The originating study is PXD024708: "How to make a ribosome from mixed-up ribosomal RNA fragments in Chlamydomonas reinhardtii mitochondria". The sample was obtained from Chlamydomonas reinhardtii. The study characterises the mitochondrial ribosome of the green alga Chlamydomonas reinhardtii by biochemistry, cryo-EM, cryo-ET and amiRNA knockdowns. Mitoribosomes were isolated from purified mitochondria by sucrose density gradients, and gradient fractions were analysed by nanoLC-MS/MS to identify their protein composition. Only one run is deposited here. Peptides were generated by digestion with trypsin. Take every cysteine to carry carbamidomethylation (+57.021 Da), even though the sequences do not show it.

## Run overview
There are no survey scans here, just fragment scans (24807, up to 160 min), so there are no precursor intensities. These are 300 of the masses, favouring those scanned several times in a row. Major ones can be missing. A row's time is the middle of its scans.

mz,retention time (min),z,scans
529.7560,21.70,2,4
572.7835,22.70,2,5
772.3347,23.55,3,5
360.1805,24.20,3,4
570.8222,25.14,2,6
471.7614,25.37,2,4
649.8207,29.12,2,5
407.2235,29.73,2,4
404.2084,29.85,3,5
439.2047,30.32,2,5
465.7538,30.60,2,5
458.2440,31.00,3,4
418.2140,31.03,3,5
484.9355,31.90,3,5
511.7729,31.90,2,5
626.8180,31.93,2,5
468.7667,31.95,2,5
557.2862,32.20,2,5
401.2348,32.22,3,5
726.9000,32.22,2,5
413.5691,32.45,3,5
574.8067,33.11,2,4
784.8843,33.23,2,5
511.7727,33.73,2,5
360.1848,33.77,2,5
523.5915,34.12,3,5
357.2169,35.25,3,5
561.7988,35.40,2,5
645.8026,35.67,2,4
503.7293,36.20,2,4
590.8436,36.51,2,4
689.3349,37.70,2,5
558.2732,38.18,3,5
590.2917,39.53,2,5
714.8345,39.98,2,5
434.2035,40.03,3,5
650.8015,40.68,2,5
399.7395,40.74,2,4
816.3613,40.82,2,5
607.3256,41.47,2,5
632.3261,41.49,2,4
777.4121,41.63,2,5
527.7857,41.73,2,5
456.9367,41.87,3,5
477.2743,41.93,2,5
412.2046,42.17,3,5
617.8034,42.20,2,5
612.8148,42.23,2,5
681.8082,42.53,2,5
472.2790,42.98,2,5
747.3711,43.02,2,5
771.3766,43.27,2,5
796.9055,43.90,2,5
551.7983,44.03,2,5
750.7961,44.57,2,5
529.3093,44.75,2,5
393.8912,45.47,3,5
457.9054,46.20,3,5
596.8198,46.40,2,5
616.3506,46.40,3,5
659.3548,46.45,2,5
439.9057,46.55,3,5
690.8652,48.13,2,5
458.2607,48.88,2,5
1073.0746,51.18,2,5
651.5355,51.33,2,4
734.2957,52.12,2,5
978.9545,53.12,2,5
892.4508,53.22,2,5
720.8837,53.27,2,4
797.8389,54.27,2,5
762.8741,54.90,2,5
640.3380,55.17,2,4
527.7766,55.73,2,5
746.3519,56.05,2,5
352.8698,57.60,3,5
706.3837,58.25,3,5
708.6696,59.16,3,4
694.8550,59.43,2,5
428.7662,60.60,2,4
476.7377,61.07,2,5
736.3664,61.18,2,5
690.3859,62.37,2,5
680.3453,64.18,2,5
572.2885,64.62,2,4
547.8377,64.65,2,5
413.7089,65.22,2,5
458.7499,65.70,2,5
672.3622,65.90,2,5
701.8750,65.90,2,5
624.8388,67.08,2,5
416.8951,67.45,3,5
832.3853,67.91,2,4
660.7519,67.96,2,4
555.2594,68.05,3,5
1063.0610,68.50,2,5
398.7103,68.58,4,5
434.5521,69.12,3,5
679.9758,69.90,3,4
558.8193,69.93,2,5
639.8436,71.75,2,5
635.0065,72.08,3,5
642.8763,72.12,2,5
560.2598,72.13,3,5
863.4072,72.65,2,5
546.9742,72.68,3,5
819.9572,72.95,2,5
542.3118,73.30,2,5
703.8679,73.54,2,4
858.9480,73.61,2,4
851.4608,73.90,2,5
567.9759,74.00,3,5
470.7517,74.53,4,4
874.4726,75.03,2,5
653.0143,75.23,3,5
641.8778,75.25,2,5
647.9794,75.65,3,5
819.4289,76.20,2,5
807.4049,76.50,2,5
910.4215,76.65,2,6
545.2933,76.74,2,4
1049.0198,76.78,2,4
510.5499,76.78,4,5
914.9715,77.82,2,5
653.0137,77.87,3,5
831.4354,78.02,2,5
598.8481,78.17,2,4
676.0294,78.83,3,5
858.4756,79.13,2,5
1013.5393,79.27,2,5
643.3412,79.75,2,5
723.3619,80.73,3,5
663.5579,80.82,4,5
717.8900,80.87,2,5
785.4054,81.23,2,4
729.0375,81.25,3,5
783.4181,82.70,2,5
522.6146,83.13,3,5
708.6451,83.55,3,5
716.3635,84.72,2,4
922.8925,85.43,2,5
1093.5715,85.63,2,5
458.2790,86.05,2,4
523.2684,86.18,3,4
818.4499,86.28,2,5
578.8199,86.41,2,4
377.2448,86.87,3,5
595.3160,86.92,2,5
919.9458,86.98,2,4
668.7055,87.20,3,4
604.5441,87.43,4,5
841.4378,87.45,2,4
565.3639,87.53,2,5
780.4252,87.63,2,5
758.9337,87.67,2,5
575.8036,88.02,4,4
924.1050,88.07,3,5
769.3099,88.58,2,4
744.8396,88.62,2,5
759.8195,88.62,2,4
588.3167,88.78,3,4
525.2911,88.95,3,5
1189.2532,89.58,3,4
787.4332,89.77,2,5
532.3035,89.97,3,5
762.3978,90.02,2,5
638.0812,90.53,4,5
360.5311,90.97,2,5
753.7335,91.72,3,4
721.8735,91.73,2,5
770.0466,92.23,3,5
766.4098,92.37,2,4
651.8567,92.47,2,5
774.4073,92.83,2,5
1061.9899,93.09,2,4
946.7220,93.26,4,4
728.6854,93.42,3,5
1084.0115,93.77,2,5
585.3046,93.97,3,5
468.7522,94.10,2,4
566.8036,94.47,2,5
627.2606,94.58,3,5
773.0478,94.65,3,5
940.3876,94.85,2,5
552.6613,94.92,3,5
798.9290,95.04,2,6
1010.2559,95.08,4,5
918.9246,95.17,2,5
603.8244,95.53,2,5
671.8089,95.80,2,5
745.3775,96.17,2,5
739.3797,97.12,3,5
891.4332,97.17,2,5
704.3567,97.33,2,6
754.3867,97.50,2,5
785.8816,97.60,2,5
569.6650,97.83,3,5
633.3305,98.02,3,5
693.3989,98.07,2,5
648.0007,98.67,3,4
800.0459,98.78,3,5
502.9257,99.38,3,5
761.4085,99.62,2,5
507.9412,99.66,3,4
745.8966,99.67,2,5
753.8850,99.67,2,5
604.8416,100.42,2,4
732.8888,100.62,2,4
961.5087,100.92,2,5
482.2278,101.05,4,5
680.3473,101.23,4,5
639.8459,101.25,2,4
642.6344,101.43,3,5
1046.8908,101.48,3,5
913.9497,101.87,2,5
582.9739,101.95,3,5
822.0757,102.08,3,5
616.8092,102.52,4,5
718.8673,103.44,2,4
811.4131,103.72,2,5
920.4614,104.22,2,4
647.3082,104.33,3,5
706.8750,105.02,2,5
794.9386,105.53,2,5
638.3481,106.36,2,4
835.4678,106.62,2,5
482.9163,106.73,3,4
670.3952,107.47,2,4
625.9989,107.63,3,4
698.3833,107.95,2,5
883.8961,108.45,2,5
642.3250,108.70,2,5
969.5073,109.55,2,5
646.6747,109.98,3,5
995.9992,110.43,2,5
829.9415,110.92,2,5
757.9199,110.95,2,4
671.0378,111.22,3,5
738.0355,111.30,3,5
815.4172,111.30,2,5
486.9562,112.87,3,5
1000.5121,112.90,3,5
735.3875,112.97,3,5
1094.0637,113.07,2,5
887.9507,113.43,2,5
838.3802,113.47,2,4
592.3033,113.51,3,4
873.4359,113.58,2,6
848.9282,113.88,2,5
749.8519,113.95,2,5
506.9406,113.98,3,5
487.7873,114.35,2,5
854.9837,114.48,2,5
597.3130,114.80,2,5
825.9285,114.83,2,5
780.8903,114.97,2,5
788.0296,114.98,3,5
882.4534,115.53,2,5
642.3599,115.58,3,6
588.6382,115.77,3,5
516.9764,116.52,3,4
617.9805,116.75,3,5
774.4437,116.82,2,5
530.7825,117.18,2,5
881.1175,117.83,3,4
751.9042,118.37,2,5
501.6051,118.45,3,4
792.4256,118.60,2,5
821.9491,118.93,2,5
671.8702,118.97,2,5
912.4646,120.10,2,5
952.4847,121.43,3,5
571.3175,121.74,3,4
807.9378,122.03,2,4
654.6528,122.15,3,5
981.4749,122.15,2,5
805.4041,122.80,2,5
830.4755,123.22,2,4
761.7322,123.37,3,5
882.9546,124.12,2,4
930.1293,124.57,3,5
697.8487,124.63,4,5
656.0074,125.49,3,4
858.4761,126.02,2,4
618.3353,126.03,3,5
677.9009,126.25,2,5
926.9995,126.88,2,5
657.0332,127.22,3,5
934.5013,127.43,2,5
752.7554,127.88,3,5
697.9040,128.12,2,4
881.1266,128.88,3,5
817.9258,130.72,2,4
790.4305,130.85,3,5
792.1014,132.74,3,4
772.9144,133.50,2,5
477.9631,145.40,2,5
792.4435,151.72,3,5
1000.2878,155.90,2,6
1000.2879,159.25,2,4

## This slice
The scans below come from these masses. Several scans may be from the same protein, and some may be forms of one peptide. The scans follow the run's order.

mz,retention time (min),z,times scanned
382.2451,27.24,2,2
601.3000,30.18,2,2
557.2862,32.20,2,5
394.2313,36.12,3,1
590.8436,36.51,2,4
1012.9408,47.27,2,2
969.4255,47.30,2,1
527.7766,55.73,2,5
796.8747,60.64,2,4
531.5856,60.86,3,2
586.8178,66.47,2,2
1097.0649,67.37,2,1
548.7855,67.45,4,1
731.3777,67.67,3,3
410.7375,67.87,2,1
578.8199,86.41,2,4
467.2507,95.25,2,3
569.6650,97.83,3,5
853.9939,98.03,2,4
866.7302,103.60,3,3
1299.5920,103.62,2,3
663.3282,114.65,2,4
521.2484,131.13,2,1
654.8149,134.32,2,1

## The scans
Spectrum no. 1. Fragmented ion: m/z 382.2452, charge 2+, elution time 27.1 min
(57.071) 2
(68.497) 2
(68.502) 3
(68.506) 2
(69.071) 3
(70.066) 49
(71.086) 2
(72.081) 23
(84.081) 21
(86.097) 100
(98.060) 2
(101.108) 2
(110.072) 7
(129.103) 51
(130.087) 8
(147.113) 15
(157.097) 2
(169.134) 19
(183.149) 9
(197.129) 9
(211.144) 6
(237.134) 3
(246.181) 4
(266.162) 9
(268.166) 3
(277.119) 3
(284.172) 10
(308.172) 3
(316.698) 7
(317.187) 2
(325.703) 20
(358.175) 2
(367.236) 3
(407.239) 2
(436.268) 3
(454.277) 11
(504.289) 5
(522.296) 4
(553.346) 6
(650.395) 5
Identified fragments: 147.113 y1, 284.172 y2, 454.277 y4, 553.346 y5, 650.395 y6, 325.703 y6²⁺, 211.144 b2, 129.103 y1-H2O, 130.087 y1-NH3, 266.162 y2-H2O, 436.268 y4-H2O, 317.187 y6-NH3²⁺, 183.149 a2, 169.134 PV-CO internal, 197.129 PV internal, 237.134 VH internal, 268.166 PVA internal, 308.172 AVH internal, 367.236 PVAV internal, 407.239 VAVH internal, 70.066 Imm-P, 72.081 Imm-V, 84.081 Imm-K-NH3, 86.097 Imm-L/I, 101.108 Imm-K, 110.072 Imm-H
Call: LPVAVHK [85%]; alternatively something else [15%]

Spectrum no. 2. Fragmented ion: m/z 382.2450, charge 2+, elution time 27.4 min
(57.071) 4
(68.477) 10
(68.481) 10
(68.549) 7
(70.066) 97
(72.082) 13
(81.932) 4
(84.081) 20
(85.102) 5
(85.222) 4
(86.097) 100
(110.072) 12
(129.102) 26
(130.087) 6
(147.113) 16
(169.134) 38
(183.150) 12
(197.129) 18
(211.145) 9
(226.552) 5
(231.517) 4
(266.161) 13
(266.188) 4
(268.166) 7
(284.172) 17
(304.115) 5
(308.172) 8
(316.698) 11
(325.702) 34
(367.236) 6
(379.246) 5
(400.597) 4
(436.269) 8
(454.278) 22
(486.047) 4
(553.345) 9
The same precursor as scan 1 and at about the same time. Recurring here: that scan's b2, y1, y2, y4, y5 and y6²⁺.
Identified fragments: 147.113 y1, 284.172 y2, 454.278 y4, 553.345 y5, 325.702 y6²⁺, 211.145 b2, 129.102 y1-H2O, 130.087 y1-NH3, 266.161 y2-H2O, 436.269 y4-H2O, 183.150 a2, 169.134 PV-CO internal, 197.129 PV internal, 268.166 PVA internal, 308.172 AVH internal, 367.236 PVAV internal, 70.066 Imm-P, 72.082 Imm-V, 84.081 Imm-K-NH3, 86.097 Imm-L/I, 110.072 Imm-H
Call: LPVAVHK [85%]; alternatively something else [15%]

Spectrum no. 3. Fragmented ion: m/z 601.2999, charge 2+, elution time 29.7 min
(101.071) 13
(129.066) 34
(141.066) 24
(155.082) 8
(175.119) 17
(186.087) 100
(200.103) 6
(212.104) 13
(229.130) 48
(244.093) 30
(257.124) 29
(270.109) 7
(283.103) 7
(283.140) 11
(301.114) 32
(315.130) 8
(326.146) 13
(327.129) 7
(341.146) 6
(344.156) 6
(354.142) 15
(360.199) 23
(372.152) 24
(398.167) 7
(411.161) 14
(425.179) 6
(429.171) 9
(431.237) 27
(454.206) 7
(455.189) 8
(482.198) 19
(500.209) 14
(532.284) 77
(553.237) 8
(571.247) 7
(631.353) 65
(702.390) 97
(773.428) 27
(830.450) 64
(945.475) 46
Identified fragments: 175.119 y1, 360.199 y3, 431.237 y4, 532.284 y5, 631.353 y6, 702.390 y7, 773.428 y8, 830.450 y9, 945.475 y10, 129.066 b2, 186.087 b3, 257.124 b4, 372.152 b5, 429.171 b6, 500.209 b7, 571.247 b8, 354.142 b5-H2O, 411.161 b6-H2O, 482.198 b7-H2O, 553.237 b8-H2O, 101.071 a2, 229.130 a4, 344.156 a5, 200.103 GAA internal, 244.093 GAD internal, 301.114 GGAD internal, 315.130 ADGA internal
Call: AGGADGAAVTAGQR [99%]

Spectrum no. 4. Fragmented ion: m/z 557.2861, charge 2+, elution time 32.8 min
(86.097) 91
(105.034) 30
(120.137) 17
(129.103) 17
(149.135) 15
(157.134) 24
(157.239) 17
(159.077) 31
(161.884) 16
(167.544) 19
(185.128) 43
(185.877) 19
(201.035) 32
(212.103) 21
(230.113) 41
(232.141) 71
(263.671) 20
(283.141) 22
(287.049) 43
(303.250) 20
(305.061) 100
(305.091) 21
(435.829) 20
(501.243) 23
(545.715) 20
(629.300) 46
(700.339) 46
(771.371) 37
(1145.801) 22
Identified fragments: 232.141 y2, 501.243 y5, 629.300 y7, 700.339 y8, 771.371 y9, 185.128 b2, 157.134 a2, 159.077 AS internal, 212.103 GGP internal, 230.113 ASA internal, 283.141 AGGP internal, 86.097 Imm-L/I
Call: LASAAAAGGPDGR [99%]

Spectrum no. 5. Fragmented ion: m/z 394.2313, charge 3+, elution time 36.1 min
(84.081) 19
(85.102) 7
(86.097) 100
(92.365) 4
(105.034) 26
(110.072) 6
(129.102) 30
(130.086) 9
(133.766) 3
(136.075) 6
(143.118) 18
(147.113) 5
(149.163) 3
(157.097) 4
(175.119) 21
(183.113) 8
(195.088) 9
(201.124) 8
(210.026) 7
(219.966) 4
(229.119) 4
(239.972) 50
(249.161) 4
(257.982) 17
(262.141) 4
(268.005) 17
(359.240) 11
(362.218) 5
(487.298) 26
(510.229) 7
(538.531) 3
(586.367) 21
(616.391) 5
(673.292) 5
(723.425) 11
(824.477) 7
Identified fragments: 175.119 y1, 359.240 y3, 487.298 y4, 586.367 y5, 723.425 y6, 362.218 y6²⁺, 824.477 y7, 229.119 b2, 201.124 a2, 84.081 Imm-K-NH3, 86.097 Imm-L/I, 110.072 Imm-H
Call: LDKTHVQALR [99%]

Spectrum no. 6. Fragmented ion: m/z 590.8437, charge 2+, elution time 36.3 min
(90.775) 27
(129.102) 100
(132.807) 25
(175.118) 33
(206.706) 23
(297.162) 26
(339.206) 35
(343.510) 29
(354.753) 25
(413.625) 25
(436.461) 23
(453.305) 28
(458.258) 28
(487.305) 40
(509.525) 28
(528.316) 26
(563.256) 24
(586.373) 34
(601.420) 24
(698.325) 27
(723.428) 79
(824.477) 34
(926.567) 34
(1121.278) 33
The same neutral mass as scan 5, in a different charge state and at about the same time. Recurring here: that scan's y1, y4, y5, y6 and y7.
Identified fragments: 175.118 y1, 487.305 y4, 586.373 y5, 723.428 y6, 824.477 y7, 458.258 b4, 339.206 b3-H2O
Call: LDKTHVQALR [99%]

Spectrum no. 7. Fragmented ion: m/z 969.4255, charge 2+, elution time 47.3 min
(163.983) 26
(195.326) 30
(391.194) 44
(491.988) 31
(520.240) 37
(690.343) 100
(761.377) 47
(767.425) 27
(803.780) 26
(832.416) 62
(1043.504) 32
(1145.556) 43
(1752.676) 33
Identified fragments: 391.194 y3, 520.240 y4, 690.343 y6, 761.377 y7, 832.416 y8, 1145.556 y11
Call: SAGSDNSSSGQQAAGLESER [90%]

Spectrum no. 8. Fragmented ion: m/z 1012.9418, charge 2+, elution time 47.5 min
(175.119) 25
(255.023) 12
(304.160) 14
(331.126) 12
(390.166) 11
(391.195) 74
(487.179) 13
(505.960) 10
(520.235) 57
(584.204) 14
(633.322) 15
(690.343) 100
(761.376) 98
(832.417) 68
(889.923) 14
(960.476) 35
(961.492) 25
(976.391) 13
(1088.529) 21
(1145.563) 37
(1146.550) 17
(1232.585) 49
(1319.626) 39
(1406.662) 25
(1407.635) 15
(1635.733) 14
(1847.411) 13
Against scan 7, the neutral mass is about 87.03 Da heavier. The peaks in common include that scan's y3, y4, y6, y7, y8 and y11.
Identified fragments: 175.119 y1, 304.160 y2, 391.195 y3, 520.235 y4, 633.322 y5, 690.343 y6, 761.376 y7, 832.417 y8, 960.476 y9, 1088.529 y10, 1145.563 y11, 1232.585 y12, 1319.626 y13, 1406.662 y14, 1635.733 y16, 390.166 b5, 487.179 b6-H2O, 331.126 AGSD internal
Call: SSAGSDNSSSGQQAAGLESER [99%]

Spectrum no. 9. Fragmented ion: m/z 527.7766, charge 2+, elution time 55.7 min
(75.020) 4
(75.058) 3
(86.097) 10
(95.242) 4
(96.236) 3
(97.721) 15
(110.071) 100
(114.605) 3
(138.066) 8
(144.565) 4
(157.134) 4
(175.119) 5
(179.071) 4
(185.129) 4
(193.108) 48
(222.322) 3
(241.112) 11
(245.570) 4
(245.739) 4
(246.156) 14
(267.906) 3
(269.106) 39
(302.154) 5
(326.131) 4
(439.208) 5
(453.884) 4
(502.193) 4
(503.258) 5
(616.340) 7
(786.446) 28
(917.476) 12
Identified fragments: 175.119 y1, 246.156 y2, 503.258 y5, 616.340 y6, 786.446 y8, 917.476 y9, 269.106 b2, 326.131 b3, 439.208 b4, 241.112 a2, 157.134 IA-CO internal, 185.129 IA internal, 302.154 MGL internal, 86.097 Imm-L/I, 110.071 Imm-H
Call: HMGLIAGEAR [99%]

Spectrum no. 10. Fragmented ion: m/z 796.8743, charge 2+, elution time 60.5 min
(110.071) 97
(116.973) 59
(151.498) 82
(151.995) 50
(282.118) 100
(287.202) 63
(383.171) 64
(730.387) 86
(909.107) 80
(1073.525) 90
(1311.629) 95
Identified fragments: 730.387 y8, 1073.525 y11, 1311.629 y13, 282.118 b3, 383.171 b4, 110.071 Imm-H
Call: SGHTHDLDGAGALADR [90%]

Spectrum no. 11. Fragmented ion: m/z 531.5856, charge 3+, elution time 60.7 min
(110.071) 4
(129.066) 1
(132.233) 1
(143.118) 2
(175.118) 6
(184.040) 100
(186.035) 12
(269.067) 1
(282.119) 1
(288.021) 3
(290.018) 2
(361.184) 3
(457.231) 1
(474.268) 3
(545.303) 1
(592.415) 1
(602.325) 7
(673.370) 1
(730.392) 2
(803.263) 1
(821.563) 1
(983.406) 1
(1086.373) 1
Identified fragments: 175.118 y1, 361.184 y3, 474.268 y4, 545.303 y5, 602.325 y6, 673.370 y7, 730.392 y8, 282.119 b3, 110.071 Imm-H
Call: SGHTHDLDGAGALADR [99%]

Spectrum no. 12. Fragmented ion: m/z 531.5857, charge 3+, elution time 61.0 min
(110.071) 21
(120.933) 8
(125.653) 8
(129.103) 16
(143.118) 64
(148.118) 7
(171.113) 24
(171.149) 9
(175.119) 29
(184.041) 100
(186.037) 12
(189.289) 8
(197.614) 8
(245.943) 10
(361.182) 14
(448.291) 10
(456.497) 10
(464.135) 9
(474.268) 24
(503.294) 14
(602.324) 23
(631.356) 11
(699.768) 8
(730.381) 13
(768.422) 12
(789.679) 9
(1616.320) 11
Same precursor as scan 11 and at about the same time. The peaks in common include that scan's y1, y3, y4, y6 and y8.
Identified fragments: 175.119 y1, 361.182 y3, 474.268 y4, 602.324 y6, 730.381 y8, 110.071 Imm-H
Call: SGHTHDLDGAGALADR [90%]

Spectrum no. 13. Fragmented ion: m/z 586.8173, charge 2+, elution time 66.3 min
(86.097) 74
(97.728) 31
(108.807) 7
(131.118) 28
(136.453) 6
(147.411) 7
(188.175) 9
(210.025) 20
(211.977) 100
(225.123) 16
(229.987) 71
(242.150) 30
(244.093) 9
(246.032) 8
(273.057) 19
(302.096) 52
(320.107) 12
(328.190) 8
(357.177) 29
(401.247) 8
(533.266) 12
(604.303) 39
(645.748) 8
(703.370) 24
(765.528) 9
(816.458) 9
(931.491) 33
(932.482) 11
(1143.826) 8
Identified fragments: 533.266 y5, 604.303 y6, 703.370 y7, 816.458 y8, 931.491 y9, 242.150 b2, 357.177 b3, 225.123 b2-NH3, 86.097 Imm-L/I
Call: LQDLVAGATER [99%]

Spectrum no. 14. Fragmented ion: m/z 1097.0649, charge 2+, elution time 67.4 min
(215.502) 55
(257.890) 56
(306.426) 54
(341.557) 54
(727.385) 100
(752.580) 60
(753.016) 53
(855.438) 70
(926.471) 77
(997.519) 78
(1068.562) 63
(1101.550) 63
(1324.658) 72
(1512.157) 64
Identified fragments: 727.385 y9, 855.438 y11, 926.471 y12, 997.519 y13, 1068.562 y14, 1324.658 y16
Call: LVAGAEAGAQQQAAAGAGAGAGAAPR via the M+1 peak [60%]; alternatively something else [40%]

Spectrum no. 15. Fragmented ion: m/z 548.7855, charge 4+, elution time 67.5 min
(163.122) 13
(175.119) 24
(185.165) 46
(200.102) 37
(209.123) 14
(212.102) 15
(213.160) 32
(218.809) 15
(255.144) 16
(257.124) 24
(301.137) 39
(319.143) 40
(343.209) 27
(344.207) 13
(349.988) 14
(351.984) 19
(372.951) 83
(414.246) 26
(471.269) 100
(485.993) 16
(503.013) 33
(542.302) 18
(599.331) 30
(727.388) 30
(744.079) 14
Identified fragments: 175.119 y1, 343.209 y3, 414.246 y4, 471.269 y5, 542.302 y6, 599.331 y7, 727.388 y9, 213.160 b2, 255.144 y2-NH3, 185.165 a2, 200.102 AQ internal, 257.124 QQ internal
Call: LVAGAEAGAQQQAAAGAGAGAGAAPR [90%]

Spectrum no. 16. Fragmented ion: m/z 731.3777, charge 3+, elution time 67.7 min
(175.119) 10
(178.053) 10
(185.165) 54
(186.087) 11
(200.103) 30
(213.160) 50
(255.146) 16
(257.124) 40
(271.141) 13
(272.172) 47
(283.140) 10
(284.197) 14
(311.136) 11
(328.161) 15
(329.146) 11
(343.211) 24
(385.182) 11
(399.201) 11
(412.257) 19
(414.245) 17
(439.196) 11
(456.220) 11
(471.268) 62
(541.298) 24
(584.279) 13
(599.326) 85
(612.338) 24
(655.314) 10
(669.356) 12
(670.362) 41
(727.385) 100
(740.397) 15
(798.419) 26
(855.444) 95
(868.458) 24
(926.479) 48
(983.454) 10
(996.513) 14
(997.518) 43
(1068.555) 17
Same neutral mass as scan 15, in a different charge state and at about the same time. Recurring here: that scan's b2, y1, y3, y4, y5, y7 and y9.
Identified fragments: 175.119 y1, 272.172 y2, 343.211 y3, 414.245 y4, 471.268 y5, 599.326 y7, 670.362 y8, 727.385 y9, 798.419 y10, 855.444 y11, 926.479 y12, 997.518 y13, 1068.555 y14, 213.160 b2, 284.197 b3, 412.257 b5, 541.298 b6, 612.338 b7, 669.356 b8, 740.397 b9, 868.458 b10, 996.513 b11, 255.146 y2-NH3, 185.165 a2, 186.087 GAG internal, 200.103 AQ internal, 257.124 QQ internal, 271.141 QAA internal, 328.161 AQQ internal, 329.146 AGAE internal, 385.182 QQQ internal, 399.201 QQAA internal, 456.220 AQQQ internal
Call: LVAGAEAGAQQQAAAGAGAGAGAAPR [99%]

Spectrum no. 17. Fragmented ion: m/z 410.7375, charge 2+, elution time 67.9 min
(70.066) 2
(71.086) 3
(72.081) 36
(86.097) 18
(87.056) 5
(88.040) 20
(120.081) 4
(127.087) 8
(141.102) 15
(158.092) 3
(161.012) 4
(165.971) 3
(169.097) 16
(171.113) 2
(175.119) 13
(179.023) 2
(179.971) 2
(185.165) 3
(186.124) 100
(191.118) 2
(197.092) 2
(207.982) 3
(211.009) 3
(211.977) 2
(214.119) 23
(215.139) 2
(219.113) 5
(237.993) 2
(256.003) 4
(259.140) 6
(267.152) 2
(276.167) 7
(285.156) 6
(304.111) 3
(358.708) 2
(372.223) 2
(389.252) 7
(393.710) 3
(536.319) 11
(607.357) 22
Identified fragments: 175.119 y1, 276.167 y2, 389.252 y3, 536.319 y4, 607.357 y5, 214.119 b2, 285.156 b3, 158.092 y1-NH3, 259.140 y2-NH3, 372.223 y3-NH3, 197.092 b2-NH3, 87.056 a1, 186.124 a2, 171.113 VA internal, 191.118 AF-CO internal, 215.139 LT internal, 219.113 AF internal, 72.081 Imm-V, 86.097 Imm-L/I, 120.081 Imm-F
Call: NVAFLTR [99%]

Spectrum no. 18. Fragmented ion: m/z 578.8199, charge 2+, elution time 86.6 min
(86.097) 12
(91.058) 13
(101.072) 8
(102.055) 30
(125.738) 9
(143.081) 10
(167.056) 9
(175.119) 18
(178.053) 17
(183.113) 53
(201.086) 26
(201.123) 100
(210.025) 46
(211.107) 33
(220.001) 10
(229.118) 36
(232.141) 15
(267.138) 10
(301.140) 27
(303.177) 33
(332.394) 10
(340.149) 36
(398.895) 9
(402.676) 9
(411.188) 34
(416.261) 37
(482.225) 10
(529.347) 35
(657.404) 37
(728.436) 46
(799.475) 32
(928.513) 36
Identified fragments: 175.119 y1, 232.141 y2, 303.177 y3, 416.261 y4, 529.347 y5, 657.404 y6, 728.436 y7, 799.475 y8, 928.513 y9, 229.118 b2, 211.107 b2-H2O, 340.149 b3-H2O, 411.188 b4-H2O, 482.225 b5-H2O, 102.055 a1, 201.123 a2, 143.081 AA internal, 201.086 EA internal, 86.097 Imm-L/I, 101.072 Imm-Q
Call: EVEAAQLLAGR [99%]

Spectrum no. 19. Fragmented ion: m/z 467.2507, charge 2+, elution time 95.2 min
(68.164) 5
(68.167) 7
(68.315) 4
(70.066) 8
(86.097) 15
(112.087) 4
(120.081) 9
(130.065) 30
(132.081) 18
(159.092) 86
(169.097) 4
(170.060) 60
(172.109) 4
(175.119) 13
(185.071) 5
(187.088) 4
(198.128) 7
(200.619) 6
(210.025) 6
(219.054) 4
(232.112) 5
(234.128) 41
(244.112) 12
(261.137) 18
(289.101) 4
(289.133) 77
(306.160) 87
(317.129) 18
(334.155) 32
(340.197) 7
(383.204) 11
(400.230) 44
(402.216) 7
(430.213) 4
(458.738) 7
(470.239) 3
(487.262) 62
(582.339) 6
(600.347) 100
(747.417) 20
Identified fragments: 175.119 y1, 400.230 y4, 200.619 y4²⁺, 487.262 y5, 600.347 y6, 747.417 y7, 334.155 b2, 383.204 y4-NH3, 470.239 y5-NH3, 582.339 y6-H2O, 306.160 a2, 458.738 prec-NH3²⁺, 169.097 PA internal, 70.066 Imm-P, 86.097 Imm-L/I, 112.087 Imm-R-NH3, 120.081 Imm-F, 159.092 Imm-W
Call: WFLSPAGR [99%]

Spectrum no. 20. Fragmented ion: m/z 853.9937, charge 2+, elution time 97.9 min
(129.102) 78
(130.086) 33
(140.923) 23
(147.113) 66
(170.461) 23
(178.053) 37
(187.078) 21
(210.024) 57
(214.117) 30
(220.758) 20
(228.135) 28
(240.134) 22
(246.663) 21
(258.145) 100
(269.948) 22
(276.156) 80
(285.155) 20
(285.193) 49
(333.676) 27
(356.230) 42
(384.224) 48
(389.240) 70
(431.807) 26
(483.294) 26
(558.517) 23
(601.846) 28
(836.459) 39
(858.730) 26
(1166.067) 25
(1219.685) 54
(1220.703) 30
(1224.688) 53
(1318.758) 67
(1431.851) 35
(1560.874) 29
Identified fragments: 147.113 y1, 276.156 y2, 389.240 y3, 1224.688 y11, 214.117 b3, 384.224 b5, 483.294 b6, 1219.685 b13, 1318.758 b14, 1431.851 b15, 1560.874 b16, 130.086 y1-NH3, 258.145 y2-H2O, 129.102 a2, 356.230 a5, 228.135 GVA internal
Call: GVGVAVPRPSVAEVLEK [90%]

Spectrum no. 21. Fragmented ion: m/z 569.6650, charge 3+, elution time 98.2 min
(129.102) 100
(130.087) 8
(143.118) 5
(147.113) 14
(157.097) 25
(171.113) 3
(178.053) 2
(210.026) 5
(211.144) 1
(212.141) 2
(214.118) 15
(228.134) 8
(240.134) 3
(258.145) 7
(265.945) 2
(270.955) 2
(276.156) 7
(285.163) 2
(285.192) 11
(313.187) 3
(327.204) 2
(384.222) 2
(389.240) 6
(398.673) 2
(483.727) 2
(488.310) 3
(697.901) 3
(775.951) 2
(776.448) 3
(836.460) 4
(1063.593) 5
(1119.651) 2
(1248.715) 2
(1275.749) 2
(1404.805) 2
Same neutral mass as scan 20, at another charge and at about the same time. Recurring here: that scan's b3, b5, y1, y2 and y3.
Identified fragments: 147.113 y1, 276.156 y2, 389.240 y3, 488.310 y4, 697.901 y13²⁺, 775.951 y15²⁺, 157.097 b2, 214.118 b3, 313.187 b4, 384.222 b5, 130.087 y1-NH3, 258.145 y2-H2O, 129.102 a2, 285.192 a4, 143.118 VA-CO internal, 171.113 VA internal, 228.134 GVA internal, 327.204 VGVA internal, 776.448 y15²⁺ 13C
Call: GVGVAVPRPSVAEVLEK [99%]

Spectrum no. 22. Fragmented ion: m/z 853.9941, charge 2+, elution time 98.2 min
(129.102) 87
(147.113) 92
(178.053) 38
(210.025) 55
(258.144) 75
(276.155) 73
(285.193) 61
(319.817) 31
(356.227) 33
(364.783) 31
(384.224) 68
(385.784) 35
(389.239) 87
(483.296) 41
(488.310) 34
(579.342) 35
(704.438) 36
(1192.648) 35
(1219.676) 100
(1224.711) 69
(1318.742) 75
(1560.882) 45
Same neutral mass as scan 21, at another charge and at about the same time. The peaks in common include scan 21's b5, y1, y2, y3 and y4.
Identified fragments: 147.113 y1, 276.155 y2, 389.239 y3, 488.310 y4, 1224.711 y11, 384.224 b5, 483.296 b6, 1219.676 b13, 1318.742 b14, 1560.882 b16, 258.144 y2-H2O, 129.102 a2, 356.227 a5
Call: GVGVAVPRPSVAEVLEK [90%]

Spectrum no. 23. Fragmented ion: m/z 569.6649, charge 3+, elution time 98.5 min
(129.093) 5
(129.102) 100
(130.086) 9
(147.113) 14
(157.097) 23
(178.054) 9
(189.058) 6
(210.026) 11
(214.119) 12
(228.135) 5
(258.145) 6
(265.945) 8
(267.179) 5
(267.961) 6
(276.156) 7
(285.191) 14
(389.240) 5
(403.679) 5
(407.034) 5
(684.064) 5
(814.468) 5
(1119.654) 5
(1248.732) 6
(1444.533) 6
Same neutral mass as scan 20, in a different charge state. Recurring here: that scan's b3, y1, y2 and y3.
Identified fragments: 147.113 y1, 276.156 y2, 389.240 y3, 157.097 b2, 214.119 b3, 130.086 y1-NH3, 258.145 y2-H2O, 129.102 a2, 228.135 GVA internal
Call: GVGVAVPRPSVAEVLEK [90%]

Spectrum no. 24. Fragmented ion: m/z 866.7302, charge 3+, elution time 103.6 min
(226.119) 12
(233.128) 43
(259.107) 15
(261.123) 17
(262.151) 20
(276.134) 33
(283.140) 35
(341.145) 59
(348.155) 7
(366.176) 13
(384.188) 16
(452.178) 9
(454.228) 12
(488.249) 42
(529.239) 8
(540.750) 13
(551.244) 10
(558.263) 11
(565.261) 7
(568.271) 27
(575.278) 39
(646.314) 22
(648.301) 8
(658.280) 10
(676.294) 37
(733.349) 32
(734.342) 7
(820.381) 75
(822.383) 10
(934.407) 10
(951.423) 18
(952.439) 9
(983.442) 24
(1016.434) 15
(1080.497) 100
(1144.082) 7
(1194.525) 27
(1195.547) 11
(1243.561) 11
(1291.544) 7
Identified fragments: 262.151 y2, 488.249 y4, 575.278 y5, 646.314 y6, 733.349 y7, 820.381 y8, 983.442 y9, 1080.497 y10, 540.750 y10²⁺, 1194.525 y11, 276.134 b2, 558.263 b5, 822.383 b7, 951.423 b8, 1291.544 b11, 259.107 b2-NH3, 934.407 b8-NH3, 226.119 QP internal, 233.128 PY-CO internal, 261.123 PY internal, 283.140 QPG internal, 341.145 PQD internal, 348.155 PYS internal, 384.188 PGQT internal, 454.228 PQDL internal, 568.271 PQDLN internal, 676.294 PGQTYE internal
Call: FQPGQTYEPQDLNPYSSASPESR [99%]

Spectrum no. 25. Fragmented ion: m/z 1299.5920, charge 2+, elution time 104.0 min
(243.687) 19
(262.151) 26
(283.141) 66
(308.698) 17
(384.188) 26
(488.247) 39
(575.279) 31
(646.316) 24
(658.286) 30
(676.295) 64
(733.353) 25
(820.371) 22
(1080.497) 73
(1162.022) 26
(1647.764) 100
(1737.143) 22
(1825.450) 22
The same neutral mass as scan 24, at another charge and at about the same time. Shared peaks include scan 24's y2, y4, y5, y6, y7 and y10.
Identified fragments: 262.151 y2, 488.247 y4, 575.279 y5, 646.316 y6, 733.353 y7, 1080.497 y10, 1647.764 y15, 1162.022 y21²⁺, 283.141 QPG internal, 384.188 PGQT internal, 676.295 PGQTYE internal
Call: FQPGQTYEPQDLNPYSSASPESR [90%]

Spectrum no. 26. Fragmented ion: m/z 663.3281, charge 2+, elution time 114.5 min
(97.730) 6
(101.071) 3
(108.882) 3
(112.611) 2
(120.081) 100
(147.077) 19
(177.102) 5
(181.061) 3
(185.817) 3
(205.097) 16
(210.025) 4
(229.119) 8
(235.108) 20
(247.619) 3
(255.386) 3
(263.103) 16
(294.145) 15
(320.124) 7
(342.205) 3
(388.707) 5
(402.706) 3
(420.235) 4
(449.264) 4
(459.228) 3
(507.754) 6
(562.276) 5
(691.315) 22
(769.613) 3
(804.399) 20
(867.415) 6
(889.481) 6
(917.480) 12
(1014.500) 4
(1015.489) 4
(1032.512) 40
Identified fragments: 147.077 y2, 294.145 y3, 562.276 b4, 691.315 b5, 804.399 b6, 402.706 b6²⁺, 917.480 b7, 1032.512 b8, 1014.500 b8-H2O, 1015.489 b8-NH3, 507.754 b8-H2O²⁺, 101.071 a1, 420.235 a3, 177.102 FG-CO internal, 205.097 FG internal, 229.119 LD internal, 235.108 DF-CO internal, 263.103 DF internal, 320.124 DFG internal, 342.205 LLD internal, 120.081 Imm-F
Call: QRYNELLDFGA [99%]

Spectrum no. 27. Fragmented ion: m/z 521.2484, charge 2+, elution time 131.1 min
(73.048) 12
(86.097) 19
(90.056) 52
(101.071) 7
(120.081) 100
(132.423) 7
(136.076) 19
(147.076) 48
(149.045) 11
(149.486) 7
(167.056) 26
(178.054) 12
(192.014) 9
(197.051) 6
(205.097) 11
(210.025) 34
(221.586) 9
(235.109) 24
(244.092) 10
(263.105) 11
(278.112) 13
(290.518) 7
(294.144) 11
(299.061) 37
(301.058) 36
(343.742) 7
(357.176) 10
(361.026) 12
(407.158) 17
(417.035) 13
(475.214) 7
Relative to scan 26, the neutral mass is about 284.16 Da lighter. The peaks in common include scan 26's y2 and y3. Shifted by that mass: scan 26's b4 to 278.112 (b2 here), b5 to 407.158 (b3 here).
Identified fragments: 90.056 y1, 147.076 y2, 294.144 y3, 278.112 b2, 407.158 b3, 205.097 FG internal, 235.109 DF-CO internal, 244.092 NE internal, 263.105 DF internal, 357.176 NEL internal, 86.097 Imm-L/I, 120.081 Imm-F, 136.076 Imm-Y
Call: YNELLDFGA [98%]

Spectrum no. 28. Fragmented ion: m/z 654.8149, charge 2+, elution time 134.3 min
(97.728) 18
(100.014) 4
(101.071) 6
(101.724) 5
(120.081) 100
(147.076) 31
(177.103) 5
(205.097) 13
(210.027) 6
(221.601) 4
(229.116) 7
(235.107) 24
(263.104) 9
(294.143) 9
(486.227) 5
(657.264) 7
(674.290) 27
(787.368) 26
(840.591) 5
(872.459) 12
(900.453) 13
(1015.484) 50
Against scan 26, this peptide measures about 17.03 Da lighter. Shared peaks include scan 26's y2 and y3. Shifted by that mass: that scan's b5 to 674.290, b6 to 787.368, b7 to 900.453, b8 to 1015.484.
Identified fragments: 147.076 y2, 294.143 y3, 674.290 b5, 787.368 b6, 900.453 b7, 1015.484 b8, 657.264 b5-NH3, 872.459 a7, 177.103 FG-CO internal, 205.097 FG internal, 229.116 LD internal, 235.107 DF-CO internal, 263.104 DF internal, 101.071 Imm-Q, 120.081 Imm-F
Call: (-17.03)-QRYNELLDFGA [99%]

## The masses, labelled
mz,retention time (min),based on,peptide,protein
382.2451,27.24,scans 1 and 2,LPVAVHK,Small ribosomal subunit protein bS18c (A0A2K3DDW6)
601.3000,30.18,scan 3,AGGADGAAVTAGQR,Small ribosomal subunit protein bS18c (A0A2K3DDW6)
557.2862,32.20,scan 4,LASAAAAGGPDGR,Small ribosomal subunit protein bS18c (A0A2K3DDW6)
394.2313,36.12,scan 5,LDKTHVQALR,Small ribosomal subunit protein bS18c (A0A2K3DDW6)
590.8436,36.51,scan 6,LDKTHVQALR,Small ribosomal subunit protein bS18c (A0A2K3DDW6)
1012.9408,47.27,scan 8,SSAGSDNSSSGQQAAGLESER,Small ribosomal subunit protein bS18c (A0A2K3DDW6)
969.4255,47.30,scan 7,SAGSDNSSSGQQAAGLESER,Small ribosomal subunit protein bS18c (A0A2K3DDW6)
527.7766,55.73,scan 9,HMGLIAGEAR,Small ribosomal subunit protein bS18c (A0A2K3DDW6)
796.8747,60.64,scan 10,SGHTHDLDGAGALADR,Small ribosomal subunit protein bS18c (A0A2K3DDW6)
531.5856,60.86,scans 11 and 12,SGHTHDLDGAGALADR,Small ribosomal subunit protein bS18c (A0A2K3DDW6)
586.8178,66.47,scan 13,LQDLVAGATER,Small ribosomal subunit protein bS18c (A0A2K3DDW6)
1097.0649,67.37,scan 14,LVAGAEAGAQQQAAAGAGAGAGAAPR via the M+1 peak (uncertain),"Small ribosomal subunit protein bS18c (A0A2K3DDW6), if the peptide is right"
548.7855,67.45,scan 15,LVAGAEAGAQQQAAAGAGAGAGAAPR,Small ribosomal subunit protein bS18c (A0A2K3DDW6)
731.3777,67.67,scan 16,LVAGAEAGAQQQAAAGAGAGAGAAPR,Small ribosomal subunit protein bS18c (A0A2K3DDW6)
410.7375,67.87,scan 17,NVAFLTR,Small ribosomal subunit protein bS18c (A0A2K3DDW6)
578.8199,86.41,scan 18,EVEAAQLLAGR,Small ribosomal subunit protein bS18c (A0A2K3DDW6)
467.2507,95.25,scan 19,WFLSPAGR,Small ribosomal subunit protein bS18c (A0A2K3DDW6)
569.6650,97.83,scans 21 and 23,GVGVAVPRPSVAEVLEK,Small ribosomal subunit protein bS18c (A0A2K3DDW6)
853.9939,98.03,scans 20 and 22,GVGVAVPRPSVAEVLEK,Small ribosomal subunit protein bS18c (A0A2K3DDW6)
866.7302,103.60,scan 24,FQPGQTYEPQDLNPYSSASPESR,Small ribosomal subunit protein bS18c (A0A2K3DDW6)
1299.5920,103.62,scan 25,FQPGQTYEPQDLNPYSSASPESR,Small ribosomal subunit protein bS18c (A0A2K3DDW6)
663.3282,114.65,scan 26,QRYNELLDFGA,Small ribosomal subunit protein bS18c (A0A2K3DDW6)
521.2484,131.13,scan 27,YNELLDFGA,Small ribosomal subunit protein bS18c (A0A2K3DDW6)
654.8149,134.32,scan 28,(-17.03)-QRYNELLDFGA,Small ribosomal subunit protein bS18c (A0A2K3DDW6)

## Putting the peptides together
- Scans 1, 2, 3, 4, 5, 6, 7, 8, 9, 10, 11, 12, 13, 15, 16, 17, 18, 19, 20, 21, 22, 23, 24, 25, 26, 27 and 28: 17 peptides of Small ribosomal subunit protein bS18c (CHLRE_09g388282v5, A0A2K3DDW6). These scans cover residues 43-63, 70-80, 114-156, 203-225, 228-244, 249-263, 272-278 and 289-356 of its 356 residues. Scan 14 may belong here too.